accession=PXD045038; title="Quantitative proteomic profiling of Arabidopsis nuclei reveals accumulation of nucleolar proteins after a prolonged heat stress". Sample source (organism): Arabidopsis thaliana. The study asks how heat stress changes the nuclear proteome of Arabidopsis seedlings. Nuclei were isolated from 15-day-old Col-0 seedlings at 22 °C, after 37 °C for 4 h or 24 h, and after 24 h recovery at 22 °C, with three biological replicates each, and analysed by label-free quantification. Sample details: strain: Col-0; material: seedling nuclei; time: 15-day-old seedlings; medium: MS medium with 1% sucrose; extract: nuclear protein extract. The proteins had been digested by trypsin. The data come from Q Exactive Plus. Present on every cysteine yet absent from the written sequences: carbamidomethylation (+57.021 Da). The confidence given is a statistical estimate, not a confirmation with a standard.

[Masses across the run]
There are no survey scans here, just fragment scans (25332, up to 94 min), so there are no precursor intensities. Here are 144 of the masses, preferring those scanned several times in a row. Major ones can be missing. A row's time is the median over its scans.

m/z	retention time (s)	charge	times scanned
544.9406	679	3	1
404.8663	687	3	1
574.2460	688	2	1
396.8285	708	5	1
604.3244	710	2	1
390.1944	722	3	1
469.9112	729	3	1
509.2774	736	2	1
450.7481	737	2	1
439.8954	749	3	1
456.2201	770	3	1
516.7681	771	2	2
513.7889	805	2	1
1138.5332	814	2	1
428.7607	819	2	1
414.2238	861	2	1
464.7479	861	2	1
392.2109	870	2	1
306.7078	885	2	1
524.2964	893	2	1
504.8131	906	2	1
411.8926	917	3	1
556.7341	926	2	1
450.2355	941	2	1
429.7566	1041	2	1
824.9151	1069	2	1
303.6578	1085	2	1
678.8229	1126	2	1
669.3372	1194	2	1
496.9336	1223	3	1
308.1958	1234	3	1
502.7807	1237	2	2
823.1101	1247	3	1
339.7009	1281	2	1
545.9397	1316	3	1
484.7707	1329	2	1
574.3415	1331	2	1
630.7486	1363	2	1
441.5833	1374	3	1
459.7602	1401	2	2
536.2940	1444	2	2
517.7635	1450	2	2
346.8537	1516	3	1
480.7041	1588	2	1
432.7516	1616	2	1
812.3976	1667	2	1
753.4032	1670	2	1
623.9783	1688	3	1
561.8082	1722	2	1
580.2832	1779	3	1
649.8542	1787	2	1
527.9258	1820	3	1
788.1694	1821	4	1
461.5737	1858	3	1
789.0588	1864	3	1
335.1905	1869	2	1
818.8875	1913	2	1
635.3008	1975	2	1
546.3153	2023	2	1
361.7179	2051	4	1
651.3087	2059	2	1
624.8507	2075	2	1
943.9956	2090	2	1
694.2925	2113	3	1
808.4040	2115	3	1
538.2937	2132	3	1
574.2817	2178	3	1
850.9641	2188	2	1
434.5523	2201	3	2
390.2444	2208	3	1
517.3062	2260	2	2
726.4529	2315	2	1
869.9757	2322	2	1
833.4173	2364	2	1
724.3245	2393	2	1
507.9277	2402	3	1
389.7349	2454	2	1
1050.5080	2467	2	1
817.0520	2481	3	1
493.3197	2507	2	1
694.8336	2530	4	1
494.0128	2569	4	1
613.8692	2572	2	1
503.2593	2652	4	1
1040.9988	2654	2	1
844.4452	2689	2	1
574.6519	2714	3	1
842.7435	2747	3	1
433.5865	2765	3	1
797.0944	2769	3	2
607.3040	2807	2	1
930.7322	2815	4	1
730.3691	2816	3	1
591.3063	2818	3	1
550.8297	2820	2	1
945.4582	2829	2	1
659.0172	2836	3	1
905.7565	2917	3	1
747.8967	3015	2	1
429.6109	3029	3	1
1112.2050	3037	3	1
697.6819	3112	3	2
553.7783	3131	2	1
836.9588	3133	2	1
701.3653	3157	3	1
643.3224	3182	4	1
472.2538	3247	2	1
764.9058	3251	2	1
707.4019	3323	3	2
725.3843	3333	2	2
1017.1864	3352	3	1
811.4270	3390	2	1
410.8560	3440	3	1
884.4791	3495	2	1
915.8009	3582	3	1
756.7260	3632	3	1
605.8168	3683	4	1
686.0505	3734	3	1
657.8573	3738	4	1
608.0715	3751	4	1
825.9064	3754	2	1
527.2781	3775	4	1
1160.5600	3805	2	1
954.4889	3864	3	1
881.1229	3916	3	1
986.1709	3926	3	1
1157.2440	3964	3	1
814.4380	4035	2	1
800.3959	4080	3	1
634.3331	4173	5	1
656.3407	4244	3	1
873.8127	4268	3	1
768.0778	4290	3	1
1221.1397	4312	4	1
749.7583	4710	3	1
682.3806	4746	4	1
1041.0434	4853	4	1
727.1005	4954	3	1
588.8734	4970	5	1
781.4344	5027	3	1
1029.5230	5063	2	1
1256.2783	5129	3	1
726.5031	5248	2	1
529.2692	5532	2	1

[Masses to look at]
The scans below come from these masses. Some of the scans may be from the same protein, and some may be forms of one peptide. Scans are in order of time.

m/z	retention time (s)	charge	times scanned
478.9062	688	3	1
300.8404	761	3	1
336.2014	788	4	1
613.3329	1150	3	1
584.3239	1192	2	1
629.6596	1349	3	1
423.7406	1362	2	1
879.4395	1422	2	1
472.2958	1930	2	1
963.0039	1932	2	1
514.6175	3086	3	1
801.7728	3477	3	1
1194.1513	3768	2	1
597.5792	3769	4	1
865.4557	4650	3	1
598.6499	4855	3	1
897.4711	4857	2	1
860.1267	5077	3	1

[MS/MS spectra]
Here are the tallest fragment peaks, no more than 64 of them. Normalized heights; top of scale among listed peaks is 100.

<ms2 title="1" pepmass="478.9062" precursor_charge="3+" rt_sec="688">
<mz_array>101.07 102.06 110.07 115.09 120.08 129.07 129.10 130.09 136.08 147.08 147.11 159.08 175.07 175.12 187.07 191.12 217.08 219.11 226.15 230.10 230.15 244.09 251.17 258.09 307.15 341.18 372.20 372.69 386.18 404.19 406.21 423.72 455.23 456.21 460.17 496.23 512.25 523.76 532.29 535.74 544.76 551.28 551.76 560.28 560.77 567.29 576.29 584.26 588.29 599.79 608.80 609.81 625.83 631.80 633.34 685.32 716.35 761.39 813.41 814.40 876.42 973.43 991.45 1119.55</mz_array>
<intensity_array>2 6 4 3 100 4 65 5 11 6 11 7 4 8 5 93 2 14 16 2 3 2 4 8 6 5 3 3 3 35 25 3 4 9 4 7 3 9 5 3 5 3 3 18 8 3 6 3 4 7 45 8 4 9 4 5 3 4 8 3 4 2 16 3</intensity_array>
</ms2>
Peak labels: 147.11 y1, 307.15 y2, 404.19 y3, 532.29 y4, 633.34 y5, 761.39 y6, 876.42 y7, 991.45 y8, 496.23 y8 2+, 1119.55 y9, 560.28 y9 2+, 608.80 y10 2+, 406.21 y10 3+, 455.23 y11 3+, 219.11 b2, 129.10 y1-H2O, 130.09 y1-NH3, 372.20 y6-H2O 2+, 372.69 y6-NH3 2+, 973.43 y8-H2O, 551.28 y9-H2O 2+, 551.76 y9-NH3 2+, 599.79 y10-H2O 2+, 191.12 a2, 226.15 internal PK, 230.10 internal PC-CO, 230.15 internal TK, 244.09 internal DQ, 258.09 internal PC, 341.18 internal PKD, 456.21 internal PKDD, 460.17 internal DDQT, 584.26 internal PKDDQ, 685.32 internal PKDDQT, 101.07 Q immonium, 120.08 F immonium
Peptide: AFPKDDQTKPCK - high
Source protein: Large ribosomal subunit protein uL3z (ARP1, P17094)

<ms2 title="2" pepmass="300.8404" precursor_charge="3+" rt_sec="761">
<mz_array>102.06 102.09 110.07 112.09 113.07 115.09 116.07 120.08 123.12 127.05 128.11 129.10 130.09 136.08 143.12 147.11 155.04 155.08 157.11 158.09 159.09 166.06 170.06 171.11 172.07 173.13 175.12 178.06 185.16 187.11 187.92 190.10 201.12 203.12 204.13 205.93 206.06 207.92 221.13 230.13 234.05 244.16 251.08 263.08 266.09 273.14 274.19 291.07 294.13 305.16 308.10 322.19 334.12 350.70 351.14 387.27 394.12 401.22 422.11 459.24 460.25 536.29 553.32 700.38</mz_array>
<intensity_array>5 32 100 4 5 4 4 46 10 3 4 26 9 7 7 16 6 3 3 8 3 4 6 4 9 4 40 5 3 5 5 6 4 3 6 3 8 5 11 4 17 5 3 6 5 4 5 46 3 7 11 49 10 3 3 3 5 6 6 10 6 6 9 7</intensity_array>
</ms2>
Peak labels: 147.11 y1, 244.16 y2, 553.32 y4, 700.38 y5, 350.70 y5 2+, 401.22 y6 2+, 201.12 b2, 129.10 y1-H2O, 130.09 y1-NH3, 536.29 y4-NH3, 173.13 a2, 110.07 H immonium, 112.09 R-NH3 immonium, 120.08 F immonium
Peptide: VTFH(+15.99)RPK - medium
Source protein: Large ribosomal subunit protein uL23z (RPL23AA, Q8LD46) (or a close relative), if the peptide is right

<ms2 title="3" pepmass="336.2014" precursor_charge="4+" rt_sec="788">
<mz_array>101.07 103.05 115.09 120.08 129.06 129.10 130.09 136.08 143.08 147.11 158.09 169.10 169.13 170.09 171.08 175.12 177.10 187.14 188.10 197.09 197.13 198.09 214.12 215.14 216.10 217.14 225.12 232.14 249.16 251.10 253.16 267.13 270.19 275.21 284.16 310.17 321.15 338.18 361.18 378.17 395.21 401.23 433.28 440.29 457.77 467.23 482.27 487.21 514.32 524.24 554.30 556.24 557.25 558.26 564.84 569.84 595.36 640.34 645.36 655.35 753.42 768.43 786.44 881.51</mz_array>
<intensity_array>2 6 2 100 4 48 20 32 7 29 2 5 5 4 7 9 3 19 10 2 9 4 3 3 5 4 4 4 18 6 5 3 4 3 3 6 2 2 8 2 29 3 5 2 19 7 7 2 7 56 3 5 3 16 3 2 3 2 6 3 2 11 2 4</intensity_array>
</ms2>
Peak labels: 147.11 y1, 275.21 y2, 433.28 y4, 217.14 y4 2+, 645.36 y6, 401.23 y7 2+, 457.77 y8 2+, 514.32 y9 2+, 564.84 y10 2+, 214.12 b2, 129.10 y1-H2O, 130.09 y1-NH3, 197.09 b2-NH3
Peptide: VNTLIRPDGTKK - high
Source protein: Large ribosomal subunit protein uL23z (RPL23AA, Q8LD46) (or a close relative)

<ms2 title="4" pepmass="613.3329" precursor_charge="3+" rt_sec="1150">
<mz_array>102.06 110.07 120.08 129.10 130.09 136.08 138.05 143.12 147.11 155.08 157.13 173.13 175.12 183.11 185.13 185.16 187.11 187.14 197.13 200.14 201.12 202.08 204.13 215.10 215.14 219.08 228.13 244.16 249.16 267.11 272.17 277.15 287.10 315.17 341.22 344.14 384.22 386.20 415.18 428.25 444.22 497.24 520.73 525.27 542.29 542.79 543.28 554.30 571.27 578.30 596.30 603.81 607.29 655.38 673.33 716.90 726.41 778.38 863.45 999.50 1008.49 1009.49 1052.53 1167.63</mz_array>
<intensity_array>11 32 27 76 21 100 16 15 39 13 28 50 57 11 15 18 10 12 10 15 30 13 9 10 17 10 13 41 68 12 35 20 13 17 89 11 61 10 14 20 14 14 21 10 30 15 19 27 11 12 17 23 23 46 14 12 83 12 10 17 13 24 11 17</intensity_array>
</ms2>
Peak labels: 147.11 y1, 244.16 y2, 341.22 y3, 428.25 y4, 542.29 y5, 655.38 y6, 726.41 y7, 1167.63 y11, 716.90 y13 2+, 277.15 b2, 999.50 b8, 129.10 y1-H2O, 130.09 y1-NH3, 525.27 y5-NH3, 249.16 a2, 157.13 internal IA-CO, 185.13 internal IA, 187.11 internal VD-CO, 200.14 internal NI-CO, 202.08 internal NS, 215.10 internal VD, 228.13 internal NI, 267.11 internal EH, 315.17 internal INS, 386.20 internal AINS, 102.06 E immonium, 110.07 H immonium, 136.08 Y immonium
Peptide: IYEHKVDNIAINSPPK - high
Source protein: sphingolipid 8-(E/Z)-desaturase (AT9943_LOCUS9591, A0A7G2EHC9)

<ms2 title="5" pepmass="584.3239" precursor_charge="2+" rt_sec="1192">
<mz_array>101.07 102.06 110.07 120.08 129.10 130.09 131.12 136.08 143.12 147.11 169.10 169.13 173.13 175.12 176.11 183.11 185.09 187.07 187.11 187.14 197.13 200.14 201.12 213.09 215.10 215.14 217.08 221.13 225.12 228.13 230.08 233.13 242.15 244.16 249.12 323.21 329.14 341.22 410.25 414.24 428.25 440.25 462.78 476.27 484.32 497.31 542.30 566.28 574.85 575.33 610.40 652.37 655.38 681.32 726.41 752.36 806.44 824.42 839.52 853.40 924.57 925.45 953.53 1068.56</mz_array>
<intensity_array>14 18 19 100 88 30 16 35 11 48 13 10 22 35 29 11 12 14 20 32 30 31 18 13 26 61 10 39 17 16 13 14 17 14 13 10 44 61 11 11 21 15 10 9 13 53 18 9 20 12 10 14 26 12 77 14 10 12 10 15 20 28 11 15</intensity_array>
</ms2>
Relative to scan 4, the neutral mass is about 670.34 Da lighter. Recurring here: that scan's y1, y2, y3, y4, y5, y6 and y7.
Peak labels: 147.11 y1, 244.16 y2, 341.22 y3, 428.25 y4, 542.30 y5, 655.38 y6, 726.41 y7, 953.53 y9, 1068.56 y10, 215.10 b2, 329.14 b3, 129.10 y1-H2O, 130.09 y1-NH3, 323.21 y3-H2O, 410.25 y4-H2O, 187.11 a2
Peptide: VDNIAINSPPK - high
Source protein: sphingolipid 8-(E/Z)-desaturase (AT9943_LOCUS9591, A0A7G2EHC9)

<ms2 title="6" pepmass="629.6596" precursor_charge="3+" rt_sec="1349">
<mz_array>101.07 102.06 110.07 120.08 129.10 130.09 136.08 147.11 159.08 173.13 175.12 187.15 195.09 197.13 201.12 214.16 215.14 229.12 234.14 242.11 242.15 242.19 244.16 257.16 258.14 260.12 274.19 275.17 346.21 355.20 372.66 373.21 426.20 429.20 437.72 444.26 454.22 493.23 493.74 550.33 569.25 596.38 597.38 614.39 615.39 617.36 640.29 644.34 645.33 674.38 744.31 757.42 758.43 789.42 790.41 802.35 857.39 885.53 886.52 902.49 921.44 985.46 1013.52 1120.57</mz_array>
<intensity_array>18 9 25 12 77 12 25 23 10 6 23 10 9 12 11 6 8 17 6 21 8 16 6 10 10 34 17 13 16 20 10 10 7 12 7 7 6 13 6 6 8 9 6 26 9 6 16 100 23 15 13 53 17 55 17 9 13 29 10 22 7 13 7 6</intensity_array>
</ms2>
Peak labels: 147.11 y1, 275.17 y2, 346.21 y3, 617.36 y6, 674.38 y7, 789.42 y8, 902.49 y9, 744.31 b6, 372.66 b6 2+, 857.39 b7, 429.20 b7 2+, 985.46 b8, 493.23 b8 2+, 129.10 y1-H2O, 130.09 y1-NH3, 257.16 y2-H2O, 258.14 y2-NH3, 1013.52 y10-NH3, 101.07 Q immonium, 102.06 E immonium, 110.07 H immonium
Peptide: KAHM(+15.99)MEIQIN(+0.98)GGTIAQK - fairly high
Source protein: Large ribosomal subunit protein uL3z (ARP1, P17094)

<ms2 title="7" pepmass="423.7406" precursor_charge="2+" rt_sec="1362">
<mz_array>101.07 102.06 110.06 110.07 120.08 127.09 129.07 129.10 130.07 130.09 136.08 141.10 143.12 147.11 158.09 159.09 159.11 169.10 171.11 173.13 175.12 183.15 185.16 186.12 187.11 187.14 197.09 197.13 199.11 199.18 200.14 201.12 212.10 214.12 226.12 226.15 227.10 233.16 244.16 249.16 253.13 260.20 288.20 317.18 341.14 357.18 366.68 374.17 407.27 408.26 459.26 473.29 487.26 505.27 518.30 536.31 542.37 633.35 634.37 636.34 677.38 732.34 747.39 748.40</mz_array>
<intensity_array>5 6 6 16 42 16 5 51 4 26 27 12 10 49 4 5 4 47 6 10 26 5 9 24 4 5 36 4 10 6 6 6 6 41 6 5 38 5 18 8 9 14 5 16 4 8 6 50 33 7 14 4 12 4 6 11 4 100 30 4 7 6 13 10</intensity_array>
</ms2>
Peak labels: 147.11 y1, 260.20 y2, 407.27 y3, 536.31 y4, 633.35 y5, 317.18 y5 2+, 747.39 y6, 214.12 b2, 129.10 y1-H2O, 130.09 y1-NH3, 518.30 y4-H2O, 197.09 b2-NH3, 186.12 a2, 199.11 internal PE-CO, 212.10 internal NP, 227.10 internal PE, 341.14 internal NPE, 374.17 internal PEF, 487.26 internal PEFL, 102.06 E immonium, 120.08 F immonium
Peptide: VNPEFLK - high
Source protein: Rhodanese-like domain-containing protein 9, chloroplastic (STR9, O48529)

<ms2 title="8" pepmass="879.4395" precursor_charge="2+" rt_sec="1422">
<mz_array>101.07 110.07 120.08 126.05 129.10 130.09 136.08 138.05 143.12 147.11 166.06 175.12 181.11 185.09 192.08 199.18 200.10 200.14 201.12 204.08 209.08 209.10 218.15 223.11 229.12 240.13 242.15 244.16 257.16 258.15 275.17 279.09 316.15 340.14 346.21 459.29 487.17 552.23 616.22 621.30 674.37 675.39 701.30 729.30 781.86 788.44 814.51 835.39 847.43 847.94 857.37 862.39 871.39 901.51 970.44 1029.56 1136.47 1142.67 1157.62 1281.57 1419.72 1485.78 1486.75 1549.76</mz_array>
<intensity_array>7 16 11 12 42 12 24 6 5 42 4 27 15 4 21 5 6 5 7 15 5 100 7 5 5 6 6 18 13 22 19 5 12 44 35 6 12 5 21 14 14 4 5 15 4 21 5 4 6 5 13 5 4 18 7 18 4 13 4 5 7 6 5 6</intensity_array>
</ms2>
Relative to scan 6, the neutral mass is about 129.09 Da lighter. Shared peaks include that scan's y1, y2, y3 and y7.
Peak labels: 147.11 y1, 275.17 y2, 346.21 y3, 459.29 y4, 674.37 y7, 901.51 y9, 1029.56 y10, 1549.76 y14, 209.10 b2, 340.14 b3, 487.17 b4, 616.22 b5, 729.30 b6, 857.37 b7, 970.44 b8, 129.10 y1-H2O, 130.09 y1-NH3, 257.16 y2-H2O, 258.15 y2-NH3, 835.39 y15-NH3 2+, 1281.57 b12-H2O, 181.11 a2, 701.30 a6, 847.43 p-CH4SO 2+, 200.10 internal AQ, 242.15 internal IQ, 101.07 Q immonium, 110.07 H immonium
Peptide: AHMM(+15.99)EIQINGGTIAQK - high
Source protein: Large ribosomal subunit protein uL3z (ARP1, P17094)

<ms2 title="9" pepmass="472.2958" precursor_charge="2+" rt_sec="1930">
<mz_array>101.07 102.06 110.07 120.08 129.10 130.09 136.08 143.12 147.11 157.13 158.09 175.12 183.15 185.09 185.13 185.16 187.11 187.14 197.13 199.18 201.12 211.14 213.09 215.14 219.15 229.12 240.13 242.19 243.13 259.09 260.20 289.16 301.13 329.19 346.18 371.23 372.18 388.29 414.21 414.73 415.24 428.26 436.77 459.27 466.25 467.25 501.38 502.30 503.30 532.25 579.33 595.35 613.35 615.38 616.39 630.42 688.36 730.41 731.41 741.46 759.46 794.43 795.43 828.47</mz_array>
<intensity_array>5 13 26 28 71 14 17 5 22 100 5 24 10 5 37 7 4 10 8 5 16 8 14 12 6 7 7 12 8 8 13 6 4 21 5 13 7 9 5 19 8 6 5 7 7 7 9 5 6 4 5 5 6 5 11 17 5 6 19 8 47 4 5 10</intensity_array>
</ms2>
Peak labels: 147.11 y1, 260.20 y2, 388.29 y3, 501.38 y4, 630.42 y5, 759.46 y6, 436.77 y7 2+, 185.13 b2, 129.10 y1-H2O, 130.09 y1-NH3, 242.19 y2-H2O, 741.46 y6-H2O, 371.23 y6-H2O 2+, 428.26 y7-NH3 2+, 157.13 a2, 372.18 internal LEE, 102.06 E immonium
Peptide: ALEEIKLK - high
Source protein: Large ribosomal subunit protein uL3z (ARP1, P17094)

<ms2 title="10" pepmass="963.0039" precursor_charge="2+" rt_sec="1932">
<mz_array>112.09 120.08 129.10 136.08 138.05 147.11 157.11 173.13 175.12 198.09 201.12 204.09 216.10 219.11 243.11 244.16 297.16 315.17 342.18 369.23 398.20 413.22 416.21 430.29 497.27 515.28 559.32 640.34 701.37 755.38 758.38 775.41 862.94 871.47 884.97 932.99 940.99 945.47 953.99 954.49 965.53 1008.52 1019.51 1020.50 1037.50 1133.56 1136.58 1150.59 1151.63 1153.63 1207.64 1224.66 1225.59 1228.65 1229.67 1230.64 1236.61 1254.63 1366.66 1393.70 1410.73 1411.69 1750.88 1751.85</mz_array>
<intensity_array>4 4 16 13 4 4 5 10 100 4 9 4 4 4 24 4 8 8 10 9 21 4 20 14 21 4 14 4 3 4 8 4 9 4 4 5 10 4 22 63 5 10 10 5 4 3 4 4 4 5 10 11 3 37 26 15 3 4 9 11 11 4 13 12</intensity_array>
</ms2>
Peak labels: 175.12 y1, 430.29 y3, 559.32 y4, 775.41 y6, 1153.63 y9, 1224.66 y10, 1410.73 y11, 862.94 y14 2+, 201.12 b2, 315.17 b3, 416.21 b4, 515.28 b5, 701.37 b6, 1037.50 b9, 1150.59 b10, 1366.66 b12, 1750.88 b15, 157.11 y1-H2O, 758.38 y6-NH3, 871.47 y7-NH3, 1008.52 y8-NH3, 1136.58 y9-NH3, 1207.64 y10-NH3, 1393.70 y11-NH3, 297.16 b3-H2O, 398.20 b4-H2O, 497.27 b5-H2O, 755.38 b7-NH3, 1019.51 b9-H2O, 1020.50 b9-NH3, 1133.56 b10-NH3, 173.13 a2, 953.99 p-H2O 2+, 954.49 p-NH3 2+, 198.09 internal NT-H2O, 216.10 internal NT, 112.09 R-NH3 immonium
Peptide: SLNTVWAQHLSEEVRR - high
Source protein: Large ribosomal subunit protein uL3z (ARP1, P17094)

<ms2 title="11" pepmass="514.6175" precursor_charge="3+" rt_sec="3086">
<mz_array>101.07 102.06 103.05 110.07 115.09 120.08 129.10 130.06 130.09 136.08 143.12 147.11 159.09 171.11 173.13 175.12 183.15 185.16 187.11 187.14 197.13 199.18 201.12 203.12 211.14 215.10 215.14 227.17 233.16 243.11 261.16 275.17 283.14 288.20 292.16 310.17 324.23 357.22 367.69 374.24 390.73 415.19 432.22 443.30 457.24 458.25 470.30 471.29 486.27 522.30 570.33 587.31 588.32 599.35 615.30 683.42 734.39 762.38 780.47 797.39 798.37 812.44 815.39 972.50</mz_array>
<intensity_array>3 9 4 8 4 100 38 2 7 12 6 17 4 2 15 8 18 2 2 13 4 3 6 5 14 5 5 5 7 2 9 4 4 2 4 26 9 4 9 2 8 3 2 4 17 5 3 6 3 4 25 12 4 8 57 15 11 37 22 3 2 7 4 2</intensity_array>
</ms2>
Peak labels: 147.11 y1, 310.17 y2, 457.24 y3, 570.33 y4, 683.42 y5, 780.47 y6, 390.73 y6 2+, 201.12 b2, 357.22 b3, 486.27 b4, 615.30 b5, 762.38 b6, 972.50 b8, 129.10 y1-H2O, 130.09 y1-NH3, 292.16 y2-H2O, 173.13 a2, 587.31 a5, 183.15 internal PL-CO, 211.14 internal PL, 227.17 internal LL, 233.16 internal LF-CO, 261.16 internal LF, 324.23 internal PLL, 374.24 internal LLF, 415.19 internal REE, 102.06 E immonium, 120.08 F immonium, 136.08 Y immonium
Peptide: SIREEFPLLFYK - high
Source protein: sphingolipid 8-(E/Z)-desaturase (AT9943_LOCUS9591, A0A7G2EHC9)

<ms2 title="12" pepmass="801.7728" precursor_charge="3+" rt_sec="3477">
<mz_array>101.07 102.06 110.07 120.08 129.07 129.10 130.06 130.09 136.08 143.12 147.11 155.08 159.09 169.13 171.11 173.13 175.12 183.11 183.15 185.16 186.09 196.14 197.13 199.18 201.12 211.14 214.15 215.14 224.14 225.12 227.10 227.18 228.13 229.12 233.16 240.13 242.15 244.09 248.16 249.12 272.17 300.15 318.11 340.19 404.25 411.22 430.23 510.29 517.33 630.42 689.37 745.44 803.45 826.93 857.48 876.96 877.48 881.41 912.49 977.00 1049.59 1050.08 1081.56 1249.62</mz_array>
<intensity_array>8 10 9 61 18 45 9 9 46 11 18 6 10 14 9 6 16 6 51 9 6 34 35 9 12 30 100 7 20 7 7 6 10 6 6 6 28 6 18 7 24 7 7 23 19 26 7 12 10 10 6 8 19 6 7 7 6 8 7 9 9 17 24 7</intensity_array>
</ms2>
Peak labels: 147.11 y1, 248.16 y2, 404.25 y4, 517.33 y5, 630.42 y6, 745.44 y7, 1249.62 y11, 689.37 y12 2+, 826.93 y14 2+, 1081.56 y19 2+, 242.15 b2, 129.10 y1-H2O, 130.09 y1-NH3, 224.14 b2-H2O, 225.12 b2-NH3, 101.07 a1, 214.15 a2, 300.15 internal EAV, 340.19 internal PIE, 411.22 internal PIEA, 510.29 internal PIEAV, 102.06 E immonium, 120.08 F immonium
Peptide: QIPIEAVFQKDEM(+15.99)IDIIGVTK - high
Source protein: Large ribosomal subunit protein uL3z (ARP1, P17094)

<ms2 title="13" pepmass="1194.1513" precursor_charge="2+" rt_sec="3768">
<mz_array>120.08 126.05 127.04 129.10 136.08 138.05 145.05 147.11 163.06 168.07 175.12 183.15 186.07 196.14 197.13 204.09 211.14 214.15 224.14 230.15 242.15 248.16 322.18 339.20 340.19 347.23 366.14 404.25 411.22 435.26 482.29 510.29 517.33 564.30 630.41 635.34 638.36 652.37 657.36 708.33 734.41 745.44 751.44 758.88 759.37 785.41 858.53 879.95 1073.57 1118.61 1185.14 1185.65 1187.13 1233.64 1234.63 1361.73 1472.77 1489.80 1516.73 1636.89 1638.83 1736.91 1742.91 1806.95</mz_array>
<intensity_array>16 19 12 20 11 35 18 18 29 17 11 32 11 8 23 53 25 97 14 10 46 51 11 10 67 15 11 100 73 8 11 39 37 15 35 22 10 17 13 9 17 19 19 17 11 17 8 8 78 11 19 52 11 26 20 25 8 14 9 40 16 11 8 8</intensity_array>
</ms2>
Against scan 12, the neutral mass is about 16.01 Da lighter. Shared peaks include that scan's b2, y1, y2, y4, y5, y6 and y7. Moved by the same mass, divided by the ion's charge: that scan's y11 to 1233.64, y19 2+ to 1073.57.
Peak labels: 147.11 y1, 248.16 y2, 347.23 y3, 404.25 y4, 517.33 y5, 630.41 y6, 745.44 y7, 858.53 y8, 1118.61 y10, 1233.64 y11, 1361.73 y12, 1489.80 y13, 1636.89 y14, 1806.95 y16, 1073.57 y19 2+, 242.15 b2, 339.20 b3, 652.37 b6, 751.44 b7, 635.34 b11 2+, 129.10 y1-H2O, 230.15 y2-H2O, 1472.77 y13-NH3, 224.14 b2-H2O, 322.18 b3-NH3, 435.26 b4-NH3, 564.30 b5-NH3, 734.41 b7-NH3, 214.15 a2, 1185.14 p-H2O 2+, 1185.65 p-NH3 2+, 183.15 internal IP-CO, 211.14 internal IP, 340.19 internal PIE, 411.22 internal PIEA, 510.29 internal PIEAV, 657.36 internal PIEAVF, 120.08 F immonium
Peptide: QIPIEAVFQKDEMIDIIGVTK - high
Source protein: Large ribosomal subunit protein uL3z (ARP1, P17094)

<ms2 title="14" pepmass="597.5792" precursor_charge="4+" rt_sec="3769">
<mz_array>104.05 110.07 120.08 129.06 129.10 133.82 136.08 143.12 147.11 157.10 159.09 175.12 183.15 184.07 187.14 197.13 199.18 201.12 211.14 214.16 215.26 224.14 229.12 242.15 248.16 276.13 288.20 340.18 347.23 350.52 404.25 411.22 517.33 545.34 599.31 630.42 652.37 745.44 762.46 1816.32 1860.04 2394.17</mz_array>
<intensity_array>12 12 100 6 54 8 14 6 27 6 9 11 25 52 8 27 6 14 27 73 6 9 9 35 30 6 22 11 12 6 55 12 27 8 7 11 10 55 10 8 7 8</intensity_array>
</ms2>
The same neutral mass as scan 13, at another charge and at about the same time. The peaks in common include scan 13's b6, y1, y2, y3, y4, y5, y6 and y7.
Peak labels: 147.11 y1, 248.16 y2, 347.23 y3, 404.25 y4, 517.33 y5, 630.42 y6, 745.44 y7, 242.15 b2, 652.37 b6, 129.10 y1-H2O, 224.14 b2-H2O, 214.16 a2, 157.10 internal GV, 183.15 internal IP-CO, 201.12 internal VT, 211.14 internal IP, 229.12 internal ID, 276.13 internal FQ, 340.18 internal PIE, 411.22 internal PIEA, 104.05 M immonium, 120.08 F immonium
Peptide: QIPIEAVFQKDEMIDIIGVTK - fairly high
Source protein: Large ribosomal subunit protein uL3z (ARP1, P17094)

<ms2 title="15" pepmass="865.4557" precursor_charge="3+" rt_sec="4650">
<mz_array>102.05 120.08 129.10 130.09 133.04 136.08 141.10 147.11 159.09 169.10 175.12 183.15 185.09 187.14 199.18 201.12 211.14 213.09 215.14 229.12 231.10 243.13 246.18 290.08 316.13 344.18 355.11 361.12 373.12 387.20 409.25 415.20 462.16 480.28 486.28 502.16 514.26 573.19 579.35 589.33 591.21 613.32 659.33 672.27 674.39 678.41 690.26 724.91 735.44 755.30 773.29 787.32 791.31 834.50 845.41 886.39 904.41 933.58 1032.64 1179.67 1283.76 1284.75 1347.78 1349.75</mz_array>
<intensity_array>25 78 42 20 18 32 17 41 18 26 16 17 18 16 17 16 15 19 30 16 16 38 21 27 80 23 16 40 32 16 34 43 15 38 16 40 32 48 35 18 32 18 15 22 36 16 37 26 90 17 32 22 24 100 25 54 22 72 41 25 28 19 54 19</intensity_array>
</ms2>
Peak labels: 147.11 y1, 246.18 y2, 409.25 y3, 480.28 y4, 579.35 y5, 678.41 y6, 735.44 y7, 834.50 y8, 933.58 y9, 1032.64 y10, 1179.67 y11, 1347.78 y13, 674.39 y13 2+, 724.91 y14 2+, 231.10 b2, 591.21 b5, 904.41 b8, 129.10 y1-H2O, 130.09 y1-NH3, 213.09 b2-H2O, 373.12 b3-H2O, 502.16 b4-H2O, 573.19 b5-H2O, 672.27 b6-H2O, 886.39 b8-H2O, 102.05 a1, 141.10 internal PA-CO, 169.10 internal PA, 187.14 internal TI-CO, 201.12 internal VT, 215.14 internal TI, 243.13 internal IE, 290.08 internal CE, 316.13 internal PAM(+15.99), 344.18 internal IET, 361.12 internal CEA, 415.20 internal PAM(+15.99)V, 133.04 C(cam) immonium, 136.08 Y immonium
Peptide: ETCEAVTIIETPAM(+15.99)VVVGVVAYVK - high
Source protein: Large ribosomal subunit protein uL3z (ARP1, P17094)

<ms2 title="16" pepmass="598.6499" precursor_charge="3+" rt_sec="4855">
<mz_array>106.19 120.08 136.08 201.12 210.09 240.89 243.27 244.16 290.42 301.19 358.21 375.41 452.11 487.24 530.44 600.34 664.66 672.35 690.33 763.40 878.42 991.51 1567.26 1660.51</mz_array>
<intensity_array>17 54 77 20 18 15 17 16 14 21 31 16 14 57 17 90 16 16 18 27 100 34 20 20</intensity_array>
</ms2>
Peak labels: 244.16 y2, 301.19 y3, 358.21 y4, 487.24 y5, 600.34 y6, 763.40 y7, 878.42 y8, 991.51 y9, 201.12 b2, 690.33 b6, 120.08 F immonium, 136.08 Y immonium
Peptide: ISFVDQILDYIEGGPK - high
Source protein: NAD(P)-binding domain-containing protein (C24_LOCUS6187, A0A5S9WTS3)

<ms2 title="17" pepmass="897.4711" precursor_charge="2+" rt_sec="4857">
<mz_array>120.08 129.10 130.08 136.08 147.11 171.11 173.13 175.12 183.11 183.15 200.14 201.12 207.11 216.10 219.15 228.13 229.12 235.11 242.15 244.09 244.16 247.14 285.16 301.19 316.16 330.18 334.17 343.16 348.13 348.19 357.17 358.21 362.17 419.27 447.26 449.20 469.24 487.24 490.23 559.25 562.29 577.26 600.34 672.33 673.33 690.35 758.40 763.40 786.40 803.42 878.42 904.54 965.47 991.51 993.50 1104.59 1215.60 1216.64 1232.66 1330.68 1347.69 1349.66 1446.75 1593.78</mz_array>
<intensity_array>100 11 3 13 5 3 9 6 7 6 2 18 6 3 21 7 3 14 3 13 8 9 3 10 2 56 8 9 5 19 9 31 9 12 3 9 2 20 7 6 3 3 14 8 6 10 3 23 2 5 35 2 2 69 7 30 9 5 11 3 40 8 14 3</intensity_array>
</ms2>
Same neutral mass as scan 16, in a different charge state and at about the same time. Shared peaks include that scan's y2, y3, y4, y5, y6, y7, y8 and y9.
Peak labels: 147.11 y1, 244.16 y2, 301.19 y3, 358.21 y4, 487.24 y5, 600.34 y6, 763.40 y7, 878.42 y8, 991.51 y9, 1104.59 y10, 1232.66 y11, 1347.69 y12, 1446.75 y13, 201.12 b2, 348.19 b3, 447.26 b4, 562.29 b5, 690.35 b6, 803.42 b7, 129.10 y1-H2O, 130.08 y1-NH3, 469.24 y5-H2O, 1330.68 y12-NH3, 183.11 b2-H2O, 330.18 b3-H2O, 672.33 b6-H2O, 673.33 b6-NH3, 786.40 b7-NH3, 173.13 a2, 419.27 a4, 207.11 internal SF-CO, 216.10 internal DQ-CO, 219.15 internal FV-CO, 229.12 internal LD, 235.11 internal SF, 242.15 internal QI, 244.09 internal DQ, 247.14 internal FV, 334.17 internal SFV, 343.16 internal VDQ, 357.17 internal DQI, 490.23 internal FVDQ, 120.08 F immonium, 136.08 Y immonium
Peptide: ISFVDQILDYIEGGPK - high
Source protein: NAD(P)-binding domain-containing protein (C24_LOCUS6187, A0A5S9WTS3)

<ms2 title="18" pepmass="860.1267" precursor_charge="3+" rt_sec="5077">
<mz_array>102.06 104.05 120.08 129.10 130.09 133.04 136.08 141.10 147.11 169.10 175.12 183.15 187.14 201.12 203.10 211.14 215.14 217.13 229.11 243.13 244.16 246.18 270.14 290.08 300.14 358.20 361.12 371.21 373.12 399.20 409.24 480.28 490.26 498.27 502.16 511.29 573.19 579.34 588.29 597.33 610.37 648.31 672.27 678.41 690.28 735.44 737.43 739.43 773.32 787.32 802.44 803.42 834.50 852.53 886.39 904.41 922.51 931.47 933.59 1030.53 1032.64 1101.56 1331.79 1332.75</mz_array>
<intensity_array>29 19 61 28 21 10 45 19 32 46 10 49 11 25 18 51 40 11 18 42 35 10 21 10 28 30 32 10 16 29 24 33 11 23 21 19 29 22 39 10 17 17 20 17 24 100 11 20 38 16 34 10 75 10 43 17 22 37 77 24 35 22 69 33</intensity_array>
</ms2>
Relative to scan 15, this peptide measures about 15.99 Da lighter. Shared peaks include that scan's y3, y4, y5, y6, y7, y8, y9 and y10. Shifted by that mass: scan 15's y13 to 1331.79.
Peak labels: 147.11 y1, 246.18 y2, 409.24 y3, 480.28 y4, 579.34 y5, 678.41 y6, 735.44 y7, 834.50 y8, 933.59 y9, 1032.64 y10, 1331.79 y13, 690.28 b6, 904.41 b8, 129.10 y1-H2O, 130.09 y1-NH3, 373.12 b3-H2O, 502.16 b4-H2O, 573.19 b5-H2O, 672.27 b6-H2O, 773.32 b7-H2O, 886.39 b8-H2O, 102.06 a1, 203.10 a2, 141.10 internal PA-CO, 169.10 internal PA, 187.14 internal TI-CO, 201.12 internal VT, 215.14 internal TI, 243.13 internal IE, 270.14 internal TPA, 290.08 internal CE, 300.14 internal PAM, 361.12 internal CEA, 498.27 internal PAMVV, 104.05 M immonium, 133.04 C(cam) immonium, 136.08 Y immonium
Peptide: ETCEAVTIIETPAMVVVGVVAYVK - high
Source protein: Large ribosomal subunit protein uL3z (ARP1, P17094)

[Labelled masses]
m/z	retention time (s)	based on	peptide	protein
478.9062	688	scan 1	AFPKDDQTKPCK	ARP1
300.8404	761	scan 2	VTFH(+15.99)RPK (uncertain)	RPL23AA (or a close relative), if the peptide is right
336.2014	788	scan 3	VNTLIRPDGTKK	RPL23AA (or a close relative)
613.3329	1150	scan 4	IYEHKVDNIAINSPPK	sphingolipid 8-(E/Z)-desaturase (A0A7G2EHC9)
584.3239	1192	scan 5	VDNIAINSPPK	sphingolipid 8-(E/Z)-desaturase (A0A7G2EHC9)
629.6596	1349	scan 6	KAHM(+15.99)MEIQIN(+0.98)GGTIAQK	ARP1
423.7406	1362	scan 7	VNPEFLK	STR9
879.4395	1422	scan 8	AHMM(+15.99)EIQINGGTIAQK	ARP1
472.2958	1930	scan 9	ALEEIKLK	ARP1
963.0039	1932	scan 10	SLNTVWAQHLSEEVRR	ARP1
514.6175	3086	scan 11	SIREEFPLLFYK	sphingolipid 8-(E/Z)-desaturase (A0A7G2EHC9)
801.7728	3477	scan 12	QIPIEAVFQKDEM(+15.99)IDIIGVTK	ARP1
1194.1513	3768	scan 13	QIPIEAVFQKDEMIDIIGVTK	ARP1
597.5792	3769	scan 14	QIPIEAVFQKDEMIDIIGVTK	ARP1
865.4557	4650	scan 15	ETCEAVTIIETPAM(+15.99)VVVGVVAYVK	ARP1
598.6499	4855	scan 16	ISFVDQILDYIEGGPK	NAD(P)-binding domain-containing protein (A0A5S9WTS3)
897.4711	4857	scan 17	ISFVDQILDYIEGGPK	NAD(P)-binding domain-containing protein (A0A5S9WTS3)
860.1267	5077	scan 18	ETCEAVTIIETPAMVVVGVVAYVK	ARP1

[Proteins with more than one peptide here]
- Scans 1, 6, 8, 9, 10, 12, 13, 14, 15 and 18: 7 peptides of Large ribosomal subunit protein uL3z (ARP1, P17094). These scans cover residues 31-42, 71-94, 101-116, 178-194, 205-225 and 354-361 of its 389 residues.
- Scans 4, 5 and 11: 3 peptides of sphingolipid 8-(E/Z)-desaturase (AT9943_LOCUS9591, A0A7G2EHC9). These scans cover residues 585-596 and 689-704 of its 732 residues.